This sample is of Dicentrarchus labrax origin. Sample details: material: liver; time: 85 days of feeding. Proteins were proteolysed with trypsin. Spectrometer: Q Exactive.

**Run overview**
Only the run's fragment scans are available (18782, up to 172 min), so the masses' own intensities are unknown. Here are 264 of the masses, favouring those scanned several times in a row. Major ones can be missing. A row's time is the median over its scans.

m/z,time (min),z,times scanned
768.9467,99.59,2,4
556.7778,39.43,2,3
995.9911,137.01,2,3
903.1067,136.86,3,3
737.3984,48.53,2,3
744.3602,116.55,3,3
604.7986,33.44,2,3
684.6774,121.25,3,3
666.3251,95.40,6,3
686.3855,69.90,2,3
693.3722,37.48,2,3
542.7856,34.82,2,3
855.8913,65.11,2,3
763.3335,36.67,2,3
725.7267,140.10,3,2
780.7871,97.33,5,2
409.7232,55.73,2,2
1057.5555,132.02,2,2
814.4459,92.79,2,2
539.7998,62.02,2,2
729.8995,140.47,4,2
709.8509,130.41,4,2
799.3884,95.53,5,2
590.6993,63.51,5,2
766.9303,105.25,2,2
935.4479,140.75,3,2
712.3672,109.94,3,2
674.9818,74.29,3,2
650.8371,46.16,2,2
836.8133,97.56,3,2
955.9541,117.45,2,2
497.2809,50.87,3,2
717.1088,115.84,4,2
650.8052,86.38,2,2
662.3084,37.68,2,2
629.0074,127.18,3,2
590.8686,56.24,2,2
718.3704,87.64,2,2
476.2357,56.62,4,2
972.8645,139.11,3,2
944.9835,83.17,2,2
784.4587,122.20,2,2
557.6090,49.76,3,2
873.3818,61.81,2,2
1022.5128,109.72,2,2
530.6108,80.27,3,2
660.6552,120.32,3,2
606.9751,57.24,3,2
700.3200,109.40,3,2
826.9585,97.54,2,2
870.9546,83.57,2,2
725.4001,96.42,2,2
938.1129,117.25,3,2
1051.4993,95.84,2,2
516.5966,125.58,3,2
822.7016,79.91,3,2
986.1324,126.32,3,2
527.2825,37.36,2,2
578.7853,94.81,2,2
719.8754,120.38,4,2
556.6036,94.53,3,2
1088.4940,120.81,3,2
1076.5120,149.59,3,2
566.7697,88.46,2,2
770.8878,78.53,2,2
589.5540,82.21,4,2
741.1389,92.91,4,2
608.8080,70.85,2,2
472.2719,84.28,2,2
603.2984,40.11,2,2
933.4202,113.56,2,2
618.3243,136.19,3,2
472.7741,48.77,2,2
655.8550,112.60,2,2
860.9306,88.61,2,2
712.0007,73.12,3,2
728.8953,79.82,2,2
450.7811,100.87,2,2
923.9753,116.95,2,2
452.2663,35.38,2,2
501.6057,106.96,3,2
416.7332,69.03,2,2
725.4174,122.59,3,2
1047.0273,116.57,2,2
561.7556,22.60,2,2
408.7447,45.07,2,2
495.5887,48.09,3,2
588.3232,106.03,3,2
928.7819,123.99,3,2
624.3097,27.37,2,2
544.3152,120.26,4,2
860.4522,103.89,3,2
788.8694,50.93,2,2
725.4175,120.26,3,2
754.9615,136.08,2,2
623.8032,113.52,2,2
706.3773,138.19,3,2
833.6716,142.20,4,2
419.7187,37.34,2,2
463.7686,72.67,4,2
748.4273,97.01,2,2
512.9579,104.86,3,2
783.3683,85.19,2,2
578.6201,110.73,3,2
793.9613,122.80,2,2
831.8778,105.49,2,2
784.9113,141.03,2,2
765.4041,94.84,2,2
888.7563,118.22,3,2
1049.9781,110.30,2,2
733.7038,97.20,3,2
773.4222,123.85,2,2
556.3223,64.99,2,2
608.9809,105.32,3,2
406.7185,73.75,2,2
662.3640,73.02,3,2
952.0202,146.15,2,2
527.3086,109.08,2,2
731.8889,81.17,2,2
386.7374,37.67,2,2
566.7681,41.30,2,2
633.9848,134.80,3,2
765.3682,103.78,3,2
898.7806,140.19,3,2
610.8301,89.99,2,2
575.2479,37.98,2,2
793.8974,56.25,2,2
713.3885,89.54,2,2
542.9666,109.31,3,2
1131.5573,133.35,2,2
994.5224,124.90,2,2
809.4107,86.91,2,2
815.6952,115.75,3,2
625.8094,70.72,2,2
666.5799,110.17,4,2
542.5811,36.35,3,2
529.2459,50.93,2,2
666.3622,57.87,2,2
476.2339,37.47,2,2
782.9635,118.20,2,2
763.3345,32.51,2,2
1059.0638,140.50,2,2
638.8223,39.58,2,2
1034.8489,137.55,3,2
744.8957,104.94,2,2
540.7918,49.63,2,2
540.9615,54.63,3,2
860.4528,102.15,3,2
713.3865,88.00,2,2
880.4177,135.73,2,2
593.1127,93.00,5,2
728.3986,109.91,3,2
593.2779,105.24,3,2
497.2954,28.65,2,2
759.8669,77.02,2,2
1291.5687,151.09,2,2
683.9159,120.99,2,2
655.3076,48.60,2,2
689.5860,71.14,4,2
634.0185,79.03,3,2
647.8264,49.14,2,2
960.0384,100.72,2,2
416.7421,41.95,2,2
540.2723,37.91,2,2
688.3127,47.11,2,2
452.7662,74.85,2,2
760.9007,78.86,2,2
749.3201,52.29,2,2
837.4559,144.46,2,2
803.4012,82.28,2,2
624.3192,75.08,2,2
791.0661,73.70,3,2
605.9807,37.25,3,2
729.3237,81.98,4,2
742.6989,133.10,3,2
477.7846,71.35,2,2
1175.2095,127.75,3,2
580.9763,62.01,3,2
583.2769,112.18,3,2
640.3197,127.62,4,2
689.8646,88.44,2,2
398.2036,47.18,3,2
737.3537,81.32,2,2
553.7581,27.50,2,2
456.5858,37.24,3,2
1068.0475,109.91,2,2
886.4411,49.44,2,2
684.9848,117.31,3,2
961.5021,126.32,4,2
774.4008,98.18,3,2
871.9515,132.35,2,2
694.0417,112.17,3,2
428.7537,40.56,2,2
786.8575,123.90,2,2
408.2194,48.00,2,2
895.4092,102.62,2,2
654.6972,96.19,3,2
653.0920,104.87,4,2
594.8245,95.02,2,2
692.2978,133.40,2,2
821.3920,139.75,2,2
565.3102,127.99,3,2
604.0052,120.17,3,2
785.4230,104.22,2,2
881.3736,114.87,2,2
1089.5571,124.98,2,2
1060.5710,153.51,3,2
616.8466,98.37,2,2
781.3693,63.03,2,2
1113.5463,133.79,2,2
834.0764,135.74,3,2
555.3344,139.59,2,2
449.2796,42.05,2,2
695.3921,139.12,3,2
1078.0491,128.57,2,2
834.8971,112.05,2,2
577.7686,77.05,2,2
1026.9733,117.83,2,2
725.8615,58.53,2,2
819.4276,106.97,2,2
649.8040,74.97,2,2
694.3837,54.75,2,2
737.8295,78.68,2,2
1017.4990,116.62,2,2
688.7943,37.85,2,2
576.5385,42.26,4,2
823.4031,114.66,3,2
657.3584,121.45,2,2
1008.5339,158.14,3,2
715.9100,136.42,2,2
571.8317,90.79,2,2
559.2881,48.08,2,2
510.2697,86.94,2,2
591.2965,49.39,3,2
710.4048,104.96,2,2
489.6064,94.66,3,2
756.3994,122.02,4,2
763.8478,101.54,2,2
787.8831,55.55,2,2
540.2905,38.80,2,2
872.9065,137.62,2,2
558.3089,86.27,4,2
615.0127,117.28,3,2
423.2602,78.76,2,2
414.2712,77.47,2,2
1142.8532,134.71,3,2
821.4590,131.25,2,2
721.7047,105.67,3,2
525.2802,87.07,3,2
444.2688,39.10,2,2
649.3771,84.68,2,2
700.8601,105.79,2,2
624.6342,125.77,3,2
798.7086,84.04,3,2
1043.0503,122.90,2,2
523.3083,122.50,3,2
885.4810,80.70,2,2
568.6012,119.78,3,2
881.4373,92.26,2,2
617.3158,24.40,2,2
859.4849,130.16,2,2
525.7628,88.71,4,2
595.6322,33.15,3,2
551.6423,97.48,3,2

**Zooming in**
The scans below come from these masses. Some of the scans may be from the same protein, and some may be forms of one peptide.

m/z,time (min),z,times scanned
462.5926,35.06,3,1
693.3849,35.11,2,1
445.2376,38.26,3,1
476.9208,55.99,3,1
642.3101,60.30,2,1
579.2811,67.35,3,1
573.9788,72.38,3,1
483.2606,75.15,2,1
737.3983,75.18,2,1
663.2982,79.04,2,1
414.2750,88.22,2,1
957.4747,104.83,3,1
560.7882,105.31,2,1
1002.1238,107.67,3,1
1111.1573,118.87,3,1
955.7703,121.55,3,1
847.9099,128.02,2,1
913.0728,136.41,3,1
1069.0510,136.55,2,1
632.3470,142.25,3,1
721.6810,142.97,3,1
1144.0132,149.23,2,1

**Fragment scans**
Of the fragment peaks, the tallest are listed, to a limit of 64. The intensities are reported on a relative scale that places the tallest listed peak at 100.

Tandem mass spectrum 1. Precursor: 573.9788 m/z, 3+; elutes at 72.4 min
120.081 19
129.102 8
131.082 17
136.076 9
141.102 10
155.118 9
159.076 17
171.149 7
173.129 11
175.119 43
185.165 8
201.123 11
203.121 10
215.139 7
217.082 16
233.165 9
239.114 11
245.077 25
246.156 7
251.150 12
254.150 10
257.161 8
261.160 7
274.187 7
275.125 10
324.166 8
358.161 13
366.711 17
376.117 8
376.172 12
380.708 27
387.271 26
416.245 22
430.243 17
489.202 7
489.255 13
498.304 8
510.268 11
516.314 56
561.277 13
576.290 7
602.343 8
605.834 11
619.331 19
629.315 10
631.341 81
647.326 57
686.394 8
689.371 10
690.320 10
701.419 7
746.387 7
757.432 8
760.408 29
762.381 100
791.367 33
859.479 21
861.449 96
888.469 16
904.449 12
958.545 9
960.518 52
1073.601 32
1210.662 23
Peptide: ASLTHHLVVMDELVR
Match confidence: confident
Source protein: Beta-glucuronidase (LOC127364020, A0A8C4ESW4)
Annotated peaks:
a2	131.082
b2	159.076
int(SL-CO)	173.129
y1	175.119
int(SL)	201.123
int(LT)	215.139
int(DE-CO)	217.082
int(TH)	239.114
int(DE)	245.077
int(HL)	251.150
b3-H2O	254.150
y2-NH3	257.161
y2	274.187
int(HH)	275.125
b6++	324.166
int(DEL)	358.161
int(MDE)	376.117
int(THH)	376.172
b7++	380.708
y3	387.271
b8++	430.243
int(MDEL)	489.202
int(LTHH)	489.255
y4-H2O	498.304
b5	510.268
y4	516.314
y10++	605.834
a6	619.331
b6-H2O	629.315
y5	631.341
b6	647.326
b7	760.408
y6	762.381
b8	859.479
y7	861.449
b9	958.545
y8	960.518
y9	1073.601
y10	1210.662

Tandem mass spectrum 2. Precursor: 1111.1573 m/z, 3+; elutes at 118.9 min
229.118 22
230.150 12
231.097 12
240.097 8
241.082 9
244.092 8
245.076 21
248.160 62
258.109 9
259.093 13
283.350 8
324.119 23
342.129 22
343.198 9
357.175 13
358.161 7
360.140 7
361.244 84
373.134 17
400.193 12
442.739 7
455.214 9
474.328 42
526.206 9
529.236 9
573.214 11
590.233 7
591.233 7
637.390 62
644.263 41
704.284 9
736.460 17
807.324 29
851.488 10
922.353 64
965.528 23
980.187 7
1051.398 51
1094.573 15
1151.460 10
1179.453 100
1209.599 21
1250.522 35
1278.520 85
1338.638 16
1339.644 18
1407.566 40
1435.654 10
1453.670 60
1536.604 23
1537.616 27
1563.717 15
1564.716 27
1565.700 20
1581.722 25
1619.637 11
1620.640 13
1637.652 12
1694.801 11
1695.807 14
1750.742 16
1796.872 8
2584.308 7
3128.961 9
Peptide: RQDEDYDEQVEETLQDEDENDVYILTK
Match confidence: confident
Source protein: Importin-5 (kpnb3, A0A8C4IUE8)
Annotated peaks:
int(VE)	229.118
y2-H2O	230.150
int(ET)	231.097
int(EQ-H2O)	240.097
int(EE-H2O)	241.082
int(QD)	244.092
int(DE)	245.076
y2	248.160
int(EQ)	258.109
int(EE)	259.093
int(EET-H2O)	342.129
int(TLQ)	343.198
int(EQV)	357.175
int(VEE)	358.161
int(EET)	360.140
y3	361.244
int(QDE)	373.134
b3	400.193
y4	474.328
b8++	526.206
b4	529.236
b9++	590.233
y5	637.390
b5	644.263
b11++	704.284
y6	736.460
b6	807.324
y7	851.488
b7	922.353
y8	965.528
b8	1051.398
y9	1094.573
a9	1151.460
b9	1179.453
y10	1209.599
a10	1250.522
b10	1278.520
y11	1338.638
y11 isotope	1339.644
b11	1407.566
y12-H2O	1435.654
y12	1453.670
b12	1536.604
b12 isotope	1537.616
y13-H2O	1563.717
y13-H2O isotope	1564.716
y13	1581.722
b13-H2O	1619.637
b13-NH3	1620.640
b13	1637.652
y14	1694.801
y14 isotope	1695.807
b14	1750.742

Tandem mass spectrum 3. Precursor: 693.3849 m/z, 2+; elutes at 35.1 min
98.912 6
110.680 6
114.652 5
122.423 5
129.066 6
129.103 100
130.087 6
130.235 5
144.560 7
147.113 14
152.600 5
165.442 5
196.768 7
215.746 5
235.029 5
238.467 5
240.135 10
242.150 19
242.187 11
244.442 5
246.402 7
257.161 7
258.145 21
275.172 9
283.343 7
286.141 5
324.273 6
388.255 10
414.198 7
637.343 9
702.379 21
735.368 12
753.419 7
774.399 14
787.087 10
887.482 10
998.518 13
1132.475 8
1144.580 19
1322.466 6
Peptide: IKEQLGDDVIQK
Match confidence: confident
Source protein: Phosphomannomutase (pmm2, A0A8P4K2Y2)
Annotated peaks:
y1-H2O	129.103
y1-NH3	130.087
y1	147.113
b2	242.187
y2-H2O	257.161
y2-NH3	258.145
y2	275.172
int(LGD)	286.141
y3	388.255
int(QLGD)	414.198
y7	774.399
y8	887.482
b9	998.518
y10	1144.580

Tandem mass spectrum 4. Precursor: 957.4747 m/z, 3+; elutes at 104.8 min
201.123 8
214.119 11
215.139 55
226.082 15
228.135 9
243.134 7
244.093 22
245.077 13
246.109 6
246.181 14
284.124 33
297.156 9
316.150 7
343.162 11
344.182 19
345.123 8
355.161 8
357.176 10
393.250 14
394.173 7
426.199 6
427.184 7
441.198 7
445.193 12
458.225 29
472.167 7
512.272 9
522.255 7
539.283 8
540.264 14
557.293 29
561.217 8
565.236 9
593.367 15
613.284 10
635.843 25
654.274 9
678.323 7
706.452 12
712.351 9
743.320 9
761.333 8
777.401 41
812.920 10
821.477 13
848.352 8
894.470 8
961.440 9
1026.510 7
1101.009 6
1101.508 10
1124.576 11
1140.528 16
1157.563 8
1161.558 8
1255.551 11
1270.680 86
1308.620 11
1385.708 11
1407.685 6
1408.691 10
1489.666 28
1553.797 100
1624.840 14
Peptide: TLENVSLDESSAAPADPSQHDISLFVK
Match confidence: confident
Source protein: Chloride intracellular channel protein (clic5b, A0A8P4KMX3)
Annotated peaks:
int(SL)	201.123
int(NV)	214.119
b2	215.139
int(EN-H2O)	226.082
int(LE)	243.134
int(EN)	244.093
int(DE)	245.077
int(SSA)	246.109
y2	246.181
int(PAD)	284.124
int(SLD)	316.150
int(ENV)	343.162
b3	344.182
int(APAD)	355.161
int(LEN)	357.176
y3	393.250
b4-NH3	441.198
int(SLDE)	445.193
b4	458.225
b5-H2O	539.283
b5-NH3	540.264
b5	557.293
int(PSQHD)	565.236
y5	593.367
y11++	635.843
int(PSQHDI)	678.323
y6	706.452
y14++	777.401
y15++	812.920
y7	821.477
y22++	1157.563
y11	1270.680
y12	1385.708
y14	1553.797
y15	1624.840

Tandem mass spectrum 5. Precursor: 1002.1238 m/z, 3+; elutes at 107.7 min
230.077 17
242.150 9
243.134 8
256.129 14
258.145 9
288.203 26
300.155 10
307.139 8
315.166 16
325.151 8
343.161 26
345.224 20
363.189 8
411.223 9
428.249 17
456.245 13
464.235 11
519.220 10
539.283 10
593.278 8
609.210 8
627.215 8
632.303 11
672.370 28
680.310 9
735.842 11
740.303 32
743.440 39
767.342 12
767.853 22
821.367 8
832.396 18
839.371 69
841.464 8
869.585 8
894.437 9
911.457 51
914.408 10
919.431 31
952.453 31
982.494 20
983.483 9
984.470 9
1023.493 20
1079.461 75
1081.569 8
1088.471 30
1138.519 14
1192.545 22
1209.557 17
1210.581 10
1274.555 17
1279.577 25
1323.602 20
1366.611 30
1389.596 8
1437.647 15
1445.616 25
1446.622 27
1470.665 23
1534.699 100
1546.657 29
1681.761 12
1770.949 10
Peptide: MGHGDELVLADANFPASSIC(+57.02)SC(+57.02)GPTEIR
Match confidence: confident
Source protein: Fucose mutarotase (fuom, A0A8P4KCA0)
Annotated peaks:
int(EL)	243.134
int(PAS)	256.129
y2	288.203
int(LAD)	300.155
int(PASS)	343.161
int(PASSI)	456.245
b6-H2O	609.210
b6	627.215
y6	672.370
b14++	735.842
b7	740.303
y14++	767.853
b8-H2O	821.367
y7	832.396
b8	839.371
y8	919.431
b9	952.453
b10	1023.493
y9	1079.461
b11	1138.519
y10	1192.545
b12	1209.557
y11	1279.577
b13	1323.602
y12	1366.611
y13	1437.647
b14	1470.665
y14	1534.699
y15	1681.761

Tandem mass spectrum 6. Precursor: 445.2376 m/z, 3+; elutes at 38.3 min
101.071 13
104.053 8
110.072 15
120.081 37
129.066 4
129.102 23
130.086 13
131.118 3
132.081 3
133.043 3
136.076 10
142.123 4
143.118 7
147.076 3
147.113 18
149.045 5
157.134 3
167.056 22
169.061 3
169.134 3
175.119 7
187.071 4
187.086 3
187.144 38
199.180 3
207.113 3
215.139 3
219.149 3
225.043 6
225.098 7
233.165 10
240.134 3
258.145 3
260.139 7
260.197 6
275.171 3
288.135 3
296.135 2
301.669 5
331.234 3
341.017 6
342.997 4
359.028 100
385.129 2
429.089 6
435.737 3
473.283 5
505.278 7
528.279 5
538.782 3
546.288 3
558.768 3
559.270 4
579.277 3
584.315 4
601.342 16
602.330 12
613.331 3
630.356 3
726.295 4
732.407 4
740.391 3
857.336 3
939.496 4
Peptide: VASHYQMSVALK
Match confidence: fairly confident
Source protein: Jagunal homolog 1b (jagn1b, A0A8C4EF36)
Annotated peaks:
Imm-Q	101.071
Imm-M	104.053
Imm-H	110.072
y1-H2O	129.102
y1-NH3	130.086
Imm-Y	136.076
a2	143.118
y1	147.113
b3-H2O	240.134
b3	258.145
y2	260.197
y3	331.234
y9++	538.782
y8	939.496

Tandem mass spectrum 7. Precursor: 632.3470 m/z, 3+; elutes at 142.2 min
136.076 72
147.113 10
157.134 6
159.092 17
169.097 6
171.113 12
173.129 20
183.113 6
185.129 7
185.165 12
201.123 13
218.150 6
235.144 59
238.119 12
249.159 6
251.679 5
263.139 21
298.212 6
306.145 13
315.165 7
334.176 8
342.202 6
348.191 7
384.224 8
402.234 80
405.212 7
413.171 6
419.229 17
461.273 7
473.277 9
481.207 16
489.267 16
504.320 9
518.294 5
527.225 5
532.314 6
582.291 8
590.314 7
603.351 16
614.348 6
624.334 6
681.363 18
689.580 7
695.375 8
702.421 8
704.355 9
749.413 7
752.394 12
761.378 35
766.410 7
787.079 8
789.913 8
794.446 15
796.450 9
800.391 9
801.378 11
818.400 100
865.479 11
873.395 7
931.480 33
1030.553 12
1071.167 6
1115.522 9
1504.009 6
Peptide: YVAAYLLAVLGGNTSPSAK
Match confidence: confident
Source protein: Large ribosomal subunit protein P2 (RLA2, E6ZEZ5)
Annotated peaks:
Imm-Y	136.076
y1	147.113
int(LA-CO)	157.134
int(VA)	171.113
int(LA)	185.129
y2-NH3	201.123
y2	218.150
a2	235.144
b2	263.139
int(LLA)	298.212
int(AAY)	306.145
b3	334.176
int(AYL)	348.191
y4-H2O	384.224
y4	402.234
b4	405.212
int(AAYL)	419.229
int(AYLL)	461.273
y5	489.267
y6	590.314
b6	681.363
y7	704.355
y8	761.378
b7	794.446
y9-H2O	800.391
y9-NH3	801.378
y9	818.400
b8	865.479
y10	931.480
y11	1030.553

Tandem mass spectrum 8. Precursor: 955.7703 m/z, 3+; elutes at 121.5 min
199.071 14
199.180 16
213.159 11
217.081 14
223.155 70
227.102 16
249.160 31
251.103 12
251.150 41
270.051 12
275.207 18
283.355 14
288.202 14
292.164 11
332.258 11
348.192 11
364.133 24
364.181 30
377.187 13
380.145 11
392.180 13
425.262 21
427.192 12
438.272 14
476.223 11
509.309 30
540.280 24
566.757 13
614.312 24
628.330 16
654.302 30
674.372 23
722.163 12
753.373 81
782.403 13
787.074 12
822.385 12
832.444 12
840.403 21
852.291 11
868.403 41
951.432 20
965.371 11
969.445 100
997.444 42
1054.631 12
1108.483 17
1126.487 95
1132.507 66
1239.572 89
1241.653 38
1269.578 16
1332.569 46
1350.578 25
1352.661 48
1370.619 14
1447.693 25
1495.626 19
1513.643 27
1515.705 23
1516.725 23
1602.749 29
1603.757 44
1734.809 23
Peptide: HIMGTNVSEYMSYLLEEDEDAYKK
Match confidence: confident
Source protein: Large ribosomal subunit protein uL18 (LOC127350220, A0A8C4EIU4)
Annotated peaks:
int(SE-H2O)	199.071
int(SE)	217.081
a2	223.155
int(SY)	251.103
b2	251.150
y2	275.207
int(YK)	292.164
b3-H2O	364.181
b7++	377.187
int(SEY)	380.145
y3	438.272
b9-H2O++	476.223
y4	509.309
b10++	566.757
b6	654.302
b7	753.373
b8-H2O	822.385
b8	840.403
y7	868.403
b9-H2O	951.432
b9	969.445
y8	997.444
y9-H2O	1108.483
y9	1126.487
b10	1132.507
y10	1239.572
b12-H2O	1332.569
b12	1350.578
y11	1352.661
b13-H2O	1495.626
b13	1513.643
y13	1602.749
y13 isotope	1603.757

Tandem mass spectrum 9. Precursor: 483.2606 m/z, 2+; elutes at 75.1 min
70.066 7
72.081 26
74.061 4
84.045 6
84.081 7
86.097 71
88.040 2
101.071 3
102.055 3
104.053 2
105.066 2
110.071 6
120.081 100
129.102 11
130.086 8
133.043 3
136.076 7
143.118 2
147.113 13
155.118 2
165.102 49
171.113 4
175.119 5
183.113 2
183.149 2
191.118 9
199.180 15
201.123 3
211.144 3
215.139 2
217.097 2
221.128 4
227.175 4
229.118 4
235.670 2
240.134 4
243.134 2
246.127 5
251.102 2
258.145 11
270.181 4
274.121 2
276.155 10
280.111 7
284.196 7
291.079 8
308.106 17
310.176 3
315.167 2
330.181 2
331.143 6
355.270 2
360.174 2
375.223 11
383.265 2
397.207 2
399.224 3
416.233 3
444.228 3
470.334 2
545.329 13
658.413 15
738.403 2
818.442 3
Peptide: FC(+57.02)LGIVEK
Match confidence: confident
Source protein: Phosphomannomutase (pmm2, A0A8P4K2Y2)
Annotated peaks:
Imm-V	72.081
Imm-E-H2O	84.045
Imm-K-NH3	84.081
Imm-L/I	86.097
Imm-E	102.055
Imm-F	120.081
y1-H2O	129.102
y1-NH3	130.086
Imm-C(cam)	133.043
int(LG-CO)	143.118
y1	147.113
int(LG)	171.113
int(VE-CO)	201.123
int(VE)	229.118
int(C(+57.02)L-CO)	246.127
y2-H2O	258.145
int(GIV)	270.181
int(C(+57.02)L)	274.121
y2	276.155
a2	280.111
int(LGI)	284.196
b2	308.106
int(C(+57.02)LG)	331.143
y3	375.223
int(LGIV)	383.265
int(GIVE)	399.224
int(C(+57.02)LGI)	444.228
y5	545.329
y6	658.413
y7	818.442

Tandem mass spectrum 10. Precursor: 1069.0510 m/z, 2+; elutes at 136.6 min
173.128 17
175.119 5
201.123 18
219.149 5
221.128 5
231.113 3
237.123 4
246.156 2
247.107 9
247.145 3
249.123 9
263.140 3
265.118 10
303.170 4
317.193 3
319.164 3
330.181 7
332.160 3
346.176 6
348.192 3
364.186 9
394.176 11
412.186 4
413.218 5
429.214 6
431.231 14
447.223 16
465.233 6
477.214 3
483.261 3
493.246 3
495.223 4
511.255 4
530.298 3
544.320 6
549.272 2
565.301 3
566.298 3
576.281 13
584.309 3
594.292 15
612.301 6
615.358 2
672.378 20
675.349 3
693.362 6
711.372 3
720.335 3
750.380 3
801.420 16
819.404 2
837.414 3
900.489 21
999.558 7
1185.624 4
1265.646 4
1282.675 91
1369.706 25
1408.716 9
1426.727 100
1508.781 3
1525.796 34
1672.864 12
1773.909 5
Peptide: TVYTFVGSPDAVVEGALNAAR
Match confidence: confident
Source protein: Formimidoyltransferase-cyclodeaminase (ftcd, A0A8C4H032)
Annotated peaks:
a2	173.128
y1	175.119
b2	201.123
int(FV-CO)	219.149
int(TF-CO)	221.128
int(TF-H2O)	231.113
int(YT-CO)	237.123
y2	246.156
int(YT-H2O)	247.107
int(FV)	247.145
int(TF)	249.123
int(VY)	263.140
int(YT)	265.118
y3	317.193
int(TFV-H2O)	330.181
b3-H2O	346.176
int(TFV)	348.192
b3	364.186
int(YTF-H2O)	394.176
int(YTF)	412.186
y4	431.231
b4-H2O	447.223
b4	465.233
int(VYTF)	511.255
y5	544.320
y12-H2O++	584.309
b5-H2O	594.292
b5	612.301
y6	615.358
y7	672.378
b6-H2O	693.362
b6	711.372
b7-H2O	750.380
y8	801.420
b8-H2O	837.414
y9	900.489
y10	999.558
y12	1185.624
y13-NH3	1265.646
y13	1282.675
y14	1369.706
y15-H2O	1408.716
y15	1426.727
y16-NH3	1508.781
y16	1525.796
y17	1672.864
y18	1773.909

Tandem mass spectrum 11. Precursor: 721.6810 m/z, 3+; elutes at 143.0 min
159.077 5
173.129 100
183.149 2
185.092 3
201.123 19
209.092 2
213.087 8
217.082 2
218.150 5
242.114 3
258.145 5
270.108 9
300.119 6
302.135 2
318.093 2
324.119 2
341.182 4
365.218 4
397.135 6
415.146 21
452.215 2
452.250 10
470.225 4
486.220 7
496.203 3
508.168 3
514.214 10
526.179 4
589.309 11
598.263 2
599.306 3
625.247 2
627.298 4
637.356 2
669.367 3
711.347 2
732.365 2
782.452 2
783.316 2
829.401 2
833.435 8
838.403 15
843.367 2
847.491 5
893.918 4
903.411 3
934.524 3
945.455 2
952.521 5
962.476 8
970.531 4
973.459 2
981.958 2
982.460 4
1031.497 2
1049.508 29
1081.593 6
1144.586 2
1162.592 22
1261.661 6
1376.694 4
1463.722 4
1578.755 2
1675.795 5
Peptide: SIGTEPDSDVLSEIMHSFAK
Match confidence: confident
Source protein: Importin-5 (kpnb3, A0A8C4IUE8)
Annotated peaks:
int(GT)	159.077
a2	173.129
int(PD-CO)	185.092
b2	201.123
int(PD)	213.087
int(SE)	217.082
y2	218.150
b3	258.145
int(PDS)	300.119
int(SDV)	302.135
int(DSD)	318.093
b4-H2O	341.182
y3	365.218
int(PDSD)	415.146
y4	452.250
b5-H2O	470.225
int(PDSDV)	514.214
y5	589.309
int(PDSDVL)	627.298
y13++	732.365
y15-H2O++	829.401
y7	833.435
y15++	838.403
y16-H2O++	893.918
y8-NH3	945.455
y8	962.476
y18++	981.958
y18++ isotope	982.460
y9-H2O	1031.497
y9	1049.508
y10-H2O	1144.586
y10	1162.592
y11	1261.661
y12	1376.694
y13	1463.722
y14	1578.755
y15	1675.795

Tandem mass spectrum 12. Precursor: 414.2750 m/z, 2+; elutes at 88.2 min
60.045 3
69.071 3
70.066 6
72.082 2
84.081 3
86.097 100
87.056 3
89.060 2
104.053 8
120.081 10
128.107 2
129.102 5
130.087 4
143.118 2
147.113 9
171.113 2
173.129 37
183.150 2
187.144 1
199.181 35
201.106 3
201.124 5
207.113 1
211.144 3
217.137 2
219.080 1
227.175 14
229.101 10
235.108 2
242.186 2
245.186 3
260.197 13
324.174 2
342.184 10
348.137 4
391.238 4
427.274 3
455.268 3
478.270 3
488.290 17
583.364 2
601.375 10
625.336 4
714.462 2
Peptide: IILPMIK
Match confidence: confident
Source protein: Importin-5 (kpnb3, A0A8C4IUE8)
Annotated peaks:
Imm-P	70.066
Imm-K-NH3	84.081
Imm-L/I	86.097
Imm-M	104.053
y1-H2O	129.102
y1-NH3	130.087
y1	147.113
int(LP-CO)	183.150
a2	199.181
int(PM-CO)	201.106
int(LP)	211.144
b2	227.175
int(PM)	229.101
y2-H2O	242.186
y2	260.197
int(LPM)	342.184
y3	391.238
int(ILPM)	455.268
y4	488.290
y5	601.375
y6	714.462

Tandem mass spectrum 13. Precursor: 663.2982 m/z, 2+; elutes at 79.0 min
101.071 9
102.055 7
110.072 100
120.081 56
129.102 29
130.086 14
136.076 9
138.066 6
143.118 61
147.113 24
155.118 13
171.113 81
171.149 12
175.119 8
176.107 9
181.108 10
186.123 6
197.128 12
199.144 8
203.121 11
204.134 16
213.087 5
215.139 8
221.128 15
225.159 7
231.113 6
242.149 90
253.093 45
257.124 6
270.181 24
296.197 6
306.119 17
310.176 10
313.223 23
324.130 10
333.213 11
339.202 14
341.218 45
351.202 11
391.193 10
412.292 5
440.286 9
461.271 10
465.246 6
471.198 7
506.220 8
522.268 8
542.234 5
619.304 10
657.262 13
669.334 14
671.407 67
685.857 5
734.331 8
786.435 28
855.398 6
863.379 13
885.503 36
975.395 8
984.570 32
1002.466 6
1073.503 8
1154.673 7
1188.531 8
Peptide: HDAFADFGNFGK
Match confidence: confident
Source protein: Clathrin interactor 1a (clint1a, A0A8C4DP94)
Annotated peaks:
Imm-H	110.072
Imm-F	120.081
y1-H2O	129.102
y1-NH3	130.086
y1	147.113
y2-H2O	186.123
y2	204.134
b2	253.093
b3-H2O	306.119
b3	324.130
y3	351.202
y4	465.246
b4	471.198
y5	522.268
b5	542.234
b6	657.262
y6	669.334
y8	855.398
b9	975.395
y9	1002.466
y10	1073.503
y11	1188.531
Probably mixed in: ELEGHISDLQEDLDSER (3+, m/z 662.31): y1 175.119, y3 391.193, y4 506.220, y5 619.304, y6 734.331

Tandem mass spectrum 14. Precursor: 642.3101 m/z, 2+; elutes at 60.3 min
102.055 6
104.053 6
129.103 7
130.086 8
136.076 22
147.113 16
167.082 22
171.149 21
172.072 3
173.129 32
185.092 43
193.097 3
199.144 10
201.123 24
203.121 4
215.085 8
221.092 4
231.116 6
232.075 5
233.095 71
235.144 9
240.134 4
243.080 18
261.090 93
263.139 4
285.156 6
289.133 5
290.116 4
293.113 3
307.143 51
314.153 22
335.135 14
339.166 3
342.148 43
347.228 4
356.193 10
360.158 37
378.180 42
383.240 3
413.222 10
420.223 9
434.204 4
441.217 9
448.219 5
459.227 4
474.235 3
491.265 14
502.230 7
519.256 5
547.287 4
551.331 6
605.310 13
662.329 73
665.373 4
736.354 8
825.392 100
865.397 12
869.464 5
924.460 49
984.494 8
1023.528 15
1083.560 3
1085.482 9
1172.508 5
Peptide: EMVVYGNIAC(+57.02)K
Match confidence: confident
Source protein: Formimidoyltransferase-cyclodeaminase (ftcd, A0A8C4H032)
Annotated peaks:
a1	102.055
Imm-M	104.053
y1-H2O	129.103
y1-NH3	130.086
Imm-Y	136.076
y1	147.113
int(VV-CO)	171.149
int(GN)	172.072
int(YG-CO)	193.097
int(VV)	199.144
int(MV-CO)	203.121
int(YG)	221.092
int(MV)	231.116
int(AC(+57.02))	232.075
a2	233.095
int(VY-CO)	235.144
b2-H2O	243.080
b2	261.090
int(VY)	263.139
int(GNI)	285.156
y2-H2O	289.133
y2-NH3	290.116
y2	307.143
int(YGN)	335.135
b3-H2O	342.148
int(GNIA)	356.193
b3	360.158
y3	378.180
int(VYGN)	434.204
b4-H2O	441.217
int(YGNI)	448.219
b4	459.227
y4-NH3	474.235
y4	491.265
y5	605.310
y6	662.329
y7	825.392
y8	924.460
y9	1023.528
Probably mixed in: LSGYEMEESIK (2+, m/z 643.30): b2 201.123, y3 347.228, y6 736.354, y7 865.397, y9 1085.482, y10 1172.508

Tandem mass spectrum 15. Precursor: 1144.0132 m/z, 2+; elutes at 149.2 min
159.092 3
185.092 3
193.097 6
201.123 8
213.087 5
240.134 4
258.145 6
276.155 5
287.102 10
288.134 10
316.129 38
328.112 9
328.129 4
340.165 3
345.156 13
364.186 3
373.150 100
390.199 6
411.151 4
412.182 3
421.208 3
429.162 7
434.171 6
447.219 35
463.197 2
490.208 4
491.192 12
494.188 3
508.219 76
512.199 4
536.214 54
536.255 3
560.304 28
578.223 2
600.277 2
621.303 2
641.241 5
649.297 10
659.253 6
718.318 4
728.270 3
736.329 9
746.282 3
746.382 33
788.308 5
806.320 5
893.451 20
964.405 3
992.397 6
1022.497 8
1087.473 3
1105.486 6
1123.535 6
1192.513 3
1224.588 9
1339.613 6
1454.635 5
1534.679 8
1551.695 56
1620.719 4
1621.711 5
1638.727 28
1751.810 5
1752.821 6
Peptide: (-17.03)-QGFGYLSPDDTTEFWLGNEK
Match confidence: confident
Source protein: Fibrinogen gamma chain (A0A8C4IIX8)
Annotated peaks:
Imm-W	159.092
int(SP)	185.092
int(LS)	201.123
int(PD)	213.087
y2-H2O	258.145
y2	276.155
a3	288.134
b3	316.129
int(PDD)	328.112
a4	345.156
int(YLS)	364.186
b4	373.150
y3	390.199
int(GYLS)	421.208
int(PDDT)	429.162
y4	447.219
int(EFW)	463.197
a5	508.219
b5	536.214
y5	560.304
a6	621.303
b6	649.297
int(PDDTTE)	659.253
b7-H2O	718.318
b7	736.329
y6	746.382
y7	893.451
y8	1022.497
y9	1123.535
y10	1224.588
y11	1339.613
y12	1454.635
y13-NH3	1534.679
y13	1551.695
y14-H2O	1620.719
y14-NH3	1621.711
y14	1638.727
y15	1751.810
y15 isotope	1752.821

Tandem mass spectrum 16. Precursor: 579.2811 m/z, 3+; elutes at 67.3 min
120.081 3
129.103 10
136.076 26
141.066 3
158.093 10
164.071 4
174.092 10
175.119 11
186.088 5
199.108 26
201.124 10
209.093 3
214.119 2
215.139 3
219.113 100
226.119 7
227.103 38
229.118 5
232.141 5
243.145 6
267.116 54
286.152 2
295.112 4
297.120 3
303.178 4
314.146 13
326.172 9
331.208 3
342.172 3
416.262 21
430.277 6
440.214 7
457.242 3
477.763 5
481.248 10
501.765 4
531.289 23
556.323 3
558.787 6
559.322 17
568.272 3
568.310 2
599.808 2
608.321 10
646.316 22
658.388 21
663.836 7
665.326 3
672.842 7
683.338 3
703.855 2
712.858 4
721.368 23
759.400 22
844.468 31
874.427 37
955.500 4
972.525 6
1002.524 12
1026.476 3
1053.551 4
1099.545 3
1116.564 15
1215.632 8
Peptide: YMPEVNKDLDDLQR
Match confidence: confident
Source protein: Fibrinogen gamma chain (A0A8C4IIX8)
Annotated peaks:
Imm-Y	136.076
y1-NH3	158.093
y1	175.119
int(PE-CO)	199.108
int(EV-CO)	201.124
int(PE-H2O)	209.093
int(VN)	214.119
int(PE)	227.103
int(EV)	229.118
int(NK)	243.145
a2	267.116
y2-NH3	286.152
b2	295.112
y2	303.178
int(PEV)	326.172
y3	416.262
int(PEVN)	440.214
int(VNKD)	457.242
y12+++	481.248
y8++	501.765
y4	531.289
y9++	558.787
int(PEVNK)	568.310
y10-NH3++	599.808
y10++	608.321
y5	646.316
y11-H2O++	663.836
y11++	672.842
int(PEVNKD)	683.338
y12-NH3++	712.858
y12++	721.368
y6	759.400
y7	874.427
y8	1002.524
y9-NH3	1099.545
y9	1116.564
y10	1215.632
Probably mixed in: NAQWVEVVGR (2+, m/z 579.31): b2 186.088, y2 232.141, b3 314.146, y3 331.208, y4 430.277, y5 559.322, y6 658.388, y7 844.468, y8 972.525

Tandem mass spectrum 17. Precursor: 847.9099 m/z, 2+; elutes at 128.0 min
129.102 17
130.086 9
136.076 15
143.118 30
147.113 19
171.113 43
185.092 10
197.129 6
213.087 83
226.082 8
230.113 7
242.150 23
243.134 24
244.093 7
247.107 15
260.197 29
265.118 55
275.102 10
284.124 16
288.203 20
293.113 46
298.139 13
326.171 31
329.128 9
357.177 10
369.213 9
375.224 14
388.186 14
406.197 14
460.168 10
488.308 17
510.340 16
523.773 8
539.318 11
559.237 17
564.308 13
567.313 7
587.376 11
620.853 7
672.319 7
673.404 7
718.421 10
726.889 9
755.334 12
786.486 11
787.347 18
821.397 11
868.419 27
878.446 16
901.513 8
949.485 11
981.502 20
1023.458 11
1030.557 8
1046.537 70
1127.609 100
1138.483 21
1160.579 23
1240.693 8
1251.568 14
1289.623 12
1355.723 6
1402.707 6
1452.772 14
Peptide: EYLENPAC(+57.02)MVLDLK
Match confidence: confident
Source protein: Dihydrolipoamide acetyltransferase component of pyruvate dehydrogenase complex (dbt, A0A8C4DXP5)
Annotated peaks:
y1-H2O	129.102
y1-NH3	130.086
Imm-Y	136.076
y1	147.113
y2	260.197
a2	265.118
b2-H2O	275.102
b2	293.113
int(PAC(+57.02))	329.128
int(LEN)	357.177
y3	375.224
b3-H2O	388.186
b3	406.197
int(PAC(+57.02)M)	460.168
y4	488.308
y9++	523.773
int(PAC(+57.02)MV)	559.237
y5	587.376
y6	718.421
y7	878.446
y8	949.485
y9	1046.537
y10	1160.579
y11	1289.623
y12	1402.707
Probably mixed in: DSLQIDSDWTMDIR (2+, m/z 847.88): y2 288.203, b6 672.319, y6 821.397, y8 1023.458, y9 1138.483, y10 1251.568

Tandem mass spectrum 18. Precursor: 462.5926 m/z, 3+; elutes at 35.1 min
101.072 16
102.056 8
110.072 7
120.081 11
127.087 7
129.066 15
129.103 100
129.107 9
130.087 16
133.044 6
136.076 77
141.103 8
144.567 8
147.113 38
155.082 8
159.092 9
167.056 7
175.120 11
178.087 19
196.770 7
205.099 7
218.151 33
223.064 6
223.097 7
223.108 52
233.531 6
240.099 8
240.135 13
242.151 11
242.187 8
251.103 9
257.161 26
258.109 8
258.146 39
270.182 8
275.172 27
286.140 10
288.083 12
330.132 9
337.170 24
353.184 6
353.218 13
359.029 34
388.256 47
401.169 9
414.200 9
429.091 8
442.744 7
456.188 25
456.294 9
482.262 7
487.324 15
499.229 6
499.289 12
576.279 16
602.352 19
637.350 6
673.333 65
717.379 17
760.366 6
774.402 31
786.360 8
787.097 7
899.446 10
Same neutral mass as scan 3, at another charge and at about the same time. The peaks in common include scan 3's b2, y1, y2, y3 and y7.
Peptide: IKEQLGDDVIQK
Match confidence: confident
Source protein: Phosphomannomutase (pmm2, A0A8P4K2Y2)
Annotated peaks:
Imm-Q	101.072
Imm-E	102.056
y1-H2O	129.103
y1-NH3	130.087
y1	147.113
b2	242.187
y2-H2O	257.161
y2-NH3	258.146
y2	275.172
int(LGD)	286.140
int(GDD)	288.083
int(DDV)	330.132
b3-H2O	353.218
y3	388.256
int(LGDD)	401.169
int(QLGD)	414.200
b4-NH3	482.262
y4	487.324
b4	499.289
y5	602.352
y6	717.379
y7	774.402
b8	899.446

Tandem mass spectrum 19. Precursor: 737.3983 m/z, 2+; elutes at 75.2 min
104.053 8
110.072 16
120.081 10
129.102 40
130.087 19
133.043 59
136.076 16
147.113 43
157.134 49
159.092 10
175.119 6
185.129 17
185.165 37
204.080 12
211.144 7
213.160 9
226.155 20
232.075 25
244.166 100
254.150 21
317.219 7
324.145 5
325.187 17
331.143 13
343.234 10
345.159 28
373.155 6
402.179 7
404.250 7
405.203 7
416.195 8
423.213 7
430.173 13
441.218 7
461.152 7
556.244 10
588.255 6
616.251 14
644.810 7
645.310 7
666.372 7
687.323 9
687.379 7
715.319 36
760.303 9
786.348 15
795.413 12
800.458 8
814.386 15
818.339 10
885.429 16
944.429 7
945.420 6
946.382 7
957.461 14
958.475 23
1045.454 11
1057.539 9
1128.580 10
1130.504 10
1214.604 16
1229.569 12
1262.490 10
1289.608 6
Peptide: GVRDEALSELSGIK
Match confidence: fairly confident
Source protein: Uncharacterized protein (myg1, A0A8C4F4U6)
Annotated peaks:
a2	129.102
y1-NH3	130.087
y1	147.113
y3	317.219
y4	404.250
b9	957.461
b12	1214.604
Probably mixed in: ALC(+57.02)AVYEHWVPK (2+, m/z 736.87): b2 185.129, y2 244.166, y3 343.234, b3 345.159, b4 416.195, y5 666.372, y6 795.413, b8 944.429, y7 958.475, y9 1128.580, b9 1130.504

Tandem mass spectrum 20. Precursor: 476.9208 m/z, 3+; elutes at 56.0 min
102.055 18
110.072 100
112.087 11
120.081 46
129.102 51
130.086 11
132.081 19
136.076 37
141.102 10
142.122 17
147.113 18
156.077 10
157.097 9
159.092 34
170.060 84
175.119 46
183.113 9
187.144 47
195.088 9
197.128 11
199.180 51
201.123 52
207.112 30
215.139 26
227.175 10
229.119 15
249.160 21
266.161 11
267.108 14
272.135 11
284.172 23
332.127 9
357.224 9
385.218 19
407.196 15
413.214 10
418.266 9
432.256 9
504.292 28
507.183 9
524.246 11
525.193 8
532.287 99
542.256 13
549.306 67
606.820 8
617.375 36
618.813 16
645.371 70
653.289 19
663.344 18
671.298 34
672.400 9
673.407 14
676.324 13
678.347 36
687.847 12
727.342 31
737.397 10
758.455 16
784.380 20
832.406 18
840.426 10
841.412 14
Peptide: DRLFILEEEHK
Match confidence: confident
Source protein: Formimidoyltransferase-cyclodeaminase (ftcd, A0A8C4H032)
Annotated peaks:
Imm-E	102.055
Imm-H	110.072
Imm-R-NH3	112.087
Imm-F	120.081
y1-H2O	129.102
y1-NH3	130.086
y1	147.113
y3++	207.112
y2-H2O	266.161
b2	272.135
y2	284.172
a3	357.224
b3	385.218
y3	413.214
a4	504.292
y4-H2O	524.246
int(EEEH)	525.193
b4	532.287
y4	542.256
a5	617.375
b5	645.371
y5-H2O	653.289
y5	671.298
b6	758.455
y6	784.380

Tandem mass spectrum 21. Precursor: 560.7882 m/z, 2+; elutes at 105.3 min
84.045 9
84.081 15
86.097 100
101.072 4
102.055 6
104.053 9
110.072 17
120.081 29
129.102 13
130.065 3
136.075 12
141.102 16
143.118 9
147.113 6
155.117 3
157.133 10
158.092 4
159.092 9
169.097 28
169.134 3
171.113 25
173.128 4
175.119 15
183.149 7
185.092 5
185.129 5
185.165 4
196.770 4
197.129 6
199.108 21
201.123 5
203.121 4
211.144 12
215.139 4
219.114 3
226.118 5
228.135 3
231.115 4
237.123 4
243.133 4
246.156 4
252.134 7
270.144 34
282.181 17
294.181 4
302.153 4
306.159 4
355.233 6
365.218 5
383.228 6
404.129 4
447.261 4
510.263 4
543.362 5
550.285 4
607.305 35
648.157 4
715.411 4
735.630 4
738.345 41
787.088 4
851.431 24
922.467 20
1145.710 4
Peptide: TPALMGLMMR
Match confidence: confident
Source protein: Growth hormone inducible transmembrane protein (A0A8C4I9C6)
Annotated peaks:
Imm-L/I	86.097
Imm-M	104.053
int(PA-CO)	141.102
int(AL-CO)	157.133
y1-NH3	158.092
int(PA)	169.097
a2	171.113
y1	175.119
int(AL)	185.129
b2	199.108
b3-H2O	252.134
b3	270.144
int(PAL)	282.181
int(LMG)	302.153
y2	306.159
a4	355.233
b4-H2O	365.218
b4	383.228
y9++	510.263
y4	550.285
y5	607.305
y6	738.345
y7	851.431
y8	922.467

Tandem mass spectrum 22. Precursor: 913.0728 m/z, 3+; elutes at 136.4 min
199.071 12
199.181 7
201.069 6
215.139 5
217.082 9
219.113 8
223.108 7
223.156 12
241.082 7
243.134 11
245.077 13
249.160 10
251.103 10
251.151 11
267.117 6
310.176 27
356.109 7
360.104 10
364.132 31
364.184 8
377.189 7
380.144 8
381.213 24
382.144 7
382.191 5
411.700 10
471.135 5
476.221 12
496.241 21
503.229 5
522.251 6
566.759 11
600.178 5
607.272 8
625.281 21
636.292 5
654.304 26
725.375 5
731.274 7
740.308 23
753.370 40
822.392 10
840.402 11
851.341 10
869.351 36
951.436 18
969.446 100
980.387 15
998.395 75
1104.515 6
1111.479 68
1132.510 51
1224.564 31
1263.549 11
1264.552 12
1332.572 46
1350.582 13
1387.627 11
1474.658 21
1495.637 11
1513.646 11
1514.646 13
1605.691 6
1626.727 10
Relative to scan 8, this peptide measures about 128.09 Da lighter. Recurring here: scan 8's b7, b7++, b8, b9, b10, b10++, b12 and b13. Moved by the same mass: scan 8's y3 to 310.176 (y2 here), y4 to 381.213 (y3 here), y7 to 740.308 (y6 here), y8 to 869.351 (y7 here), y9 to 998.395 (y8 here).
Peptide: HIMGTNVSEYMSYLLEEDEDAYK
Match confidence: confident
Source protein: Large ribosomal subunit protein uL18 (LOC127350220, A0A8C4EIU4)
Annotated peaks:
int(SE-H2O)	199.071
int(LE-CO)	215.139
int(SE)	217.082
int(SY-CO)	223.108
a2	223.156
int(LE)	243.134
int(ED)	245.077
int(SY)	251.103
b2	251.151
y2	310.176
int(DED)	360.104
int(YMS-H2O)	364.132
b3-H2O	364.184
b7++	377.189
int(SEY)	380.144
y3	381.213
int(YMS)	382.144
b3	382.191
b8-H2O++	411.700
b9-H2O++	476.221
y4	496.241
b5-H2O	522.251
b10++	566.759
y5-H2O	607.272
y5	625.281
b6-H2O	636.292
b6	654.304
a7	725.375
y6	740.308
b7	753.370
b8-H2O	822.392
b8	840.402
y7-H2O	851.341
y7	869.351
b9-H2O	951.436
b9	969.446
y8-H2O	980.387
y8	998.395
a10	1104.515
y9	1111.479
b10	1132.510
y10	1224.564
b11	1263.549
b11 isotope	1264.552
b12-H2O	1332.572
b12	1350.582
y11	1387.627
y12	1474.658
b13-H2O	1495.637
b13	1513.646
b13 isotope	1514.646
y13	1605.691
b14	1626.727

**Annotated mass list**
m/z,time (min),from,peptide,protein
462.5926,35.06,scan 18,IKEQLGDDVIQK,pmm2
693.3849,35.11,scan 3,IKEQLGDDVIQK,pmm2
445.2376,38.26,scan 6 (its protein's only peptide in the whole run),VASHYQMSVALK,jagn1b (rests on one peptide)
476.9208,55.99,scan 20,DRLFILEEEHK,ftcd
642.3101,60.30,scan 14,EMVVYGNIAC(+57.02)K,ftcd
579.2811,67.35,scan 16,YMPEVNKDLDDLQR,Fibrinogen gamma chain (A0A8C4IIX8)
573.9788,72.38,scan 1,ASLTHHLVVMDELVR,Beta-glucuronidase (A0A8C4ESW4)
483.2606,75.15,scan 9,FC(+57.02)LGIVEK,pmm2
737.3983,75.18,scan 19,GVRDEALSELSGIK,myg1
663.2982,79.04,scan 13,HDAFADFGNFGK,clint1a
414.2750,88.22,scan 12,IILPMIK,kpnb3
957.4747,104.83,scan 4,TLENVSLDESSAAPADPSQHDISLFVK,clic5b
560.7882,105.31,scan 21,TPALMGLMMR,Growth hormone inducible transmembrane protein (A0A8C4I9C6)
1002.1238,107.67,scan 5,MGHGDELVLADANFPASSIC(+57.02)SC(+57.02)GPTEIR,fuom
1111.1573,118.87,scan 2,RQDEDYDEQVEETLQDEDENDVYILTK,kpnb3
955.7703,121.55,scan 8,HIMGTNVSEYMSYLLEEDEDAYKK,Large ribosomal subunit protein uL18 (A0A8C4EIU4)
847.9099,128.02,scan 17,EYLENPAC(+57.02)MVLDLK,dbt
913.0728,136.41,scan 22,HIMGTNVSEYMSYLLEEDEDAYK,Large ribosomal subunit protein uL18 (A0A8C4EIU4)
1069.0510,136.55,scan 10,TVYTFVGSPDAVVEGALNAAR,ftcd
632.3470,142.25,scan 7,YVAAYLLAVLGGNTSPSAK,RLA2
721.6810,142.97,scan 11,SIGTEPDSDVLSEIMHSFAK,kpnb3
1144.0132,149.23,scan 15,(-17.03)-QGFGYLSPDDTTEFWLGNEK,Fibrinogen gamma chain (A0A8C4IIX8)

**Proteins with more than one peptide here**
- Scans 2, 11 and 12: 3 peptides of Importin-5 (kpnb3, A0A8C4IUE8). These scans cover residues 350-356, 752-771 and 811-837 of its 1093 residues.
- Scans 3, 9 and 18: 2 peptides of Phosphomannomutase (pmm2, A0A8P4K2Y2). These scans cover residues 55-66 and 194-201 of its 250 residues.
- Scans 8 and 22: 2 peptides of Large ribosomal subunit protein uL18 (LOC127350220, A0A8C4EIU4). These scans cover residues 213-236 of its 312 residues.
- Scans 10, 14 and 20: 3 peptides of Formimidoyltransferase-cyclodeaminase (ftcd, A0A8C4H032). These scans cover residues 53-73, 295-305 and 472-482 of its 545 residues.
- Scans 15 and 16: 2 peptides of Fibrinogen gamma chain (A0A8C4IIX8). These scans cover residues 55-68 and 233-252 of its 431 residues.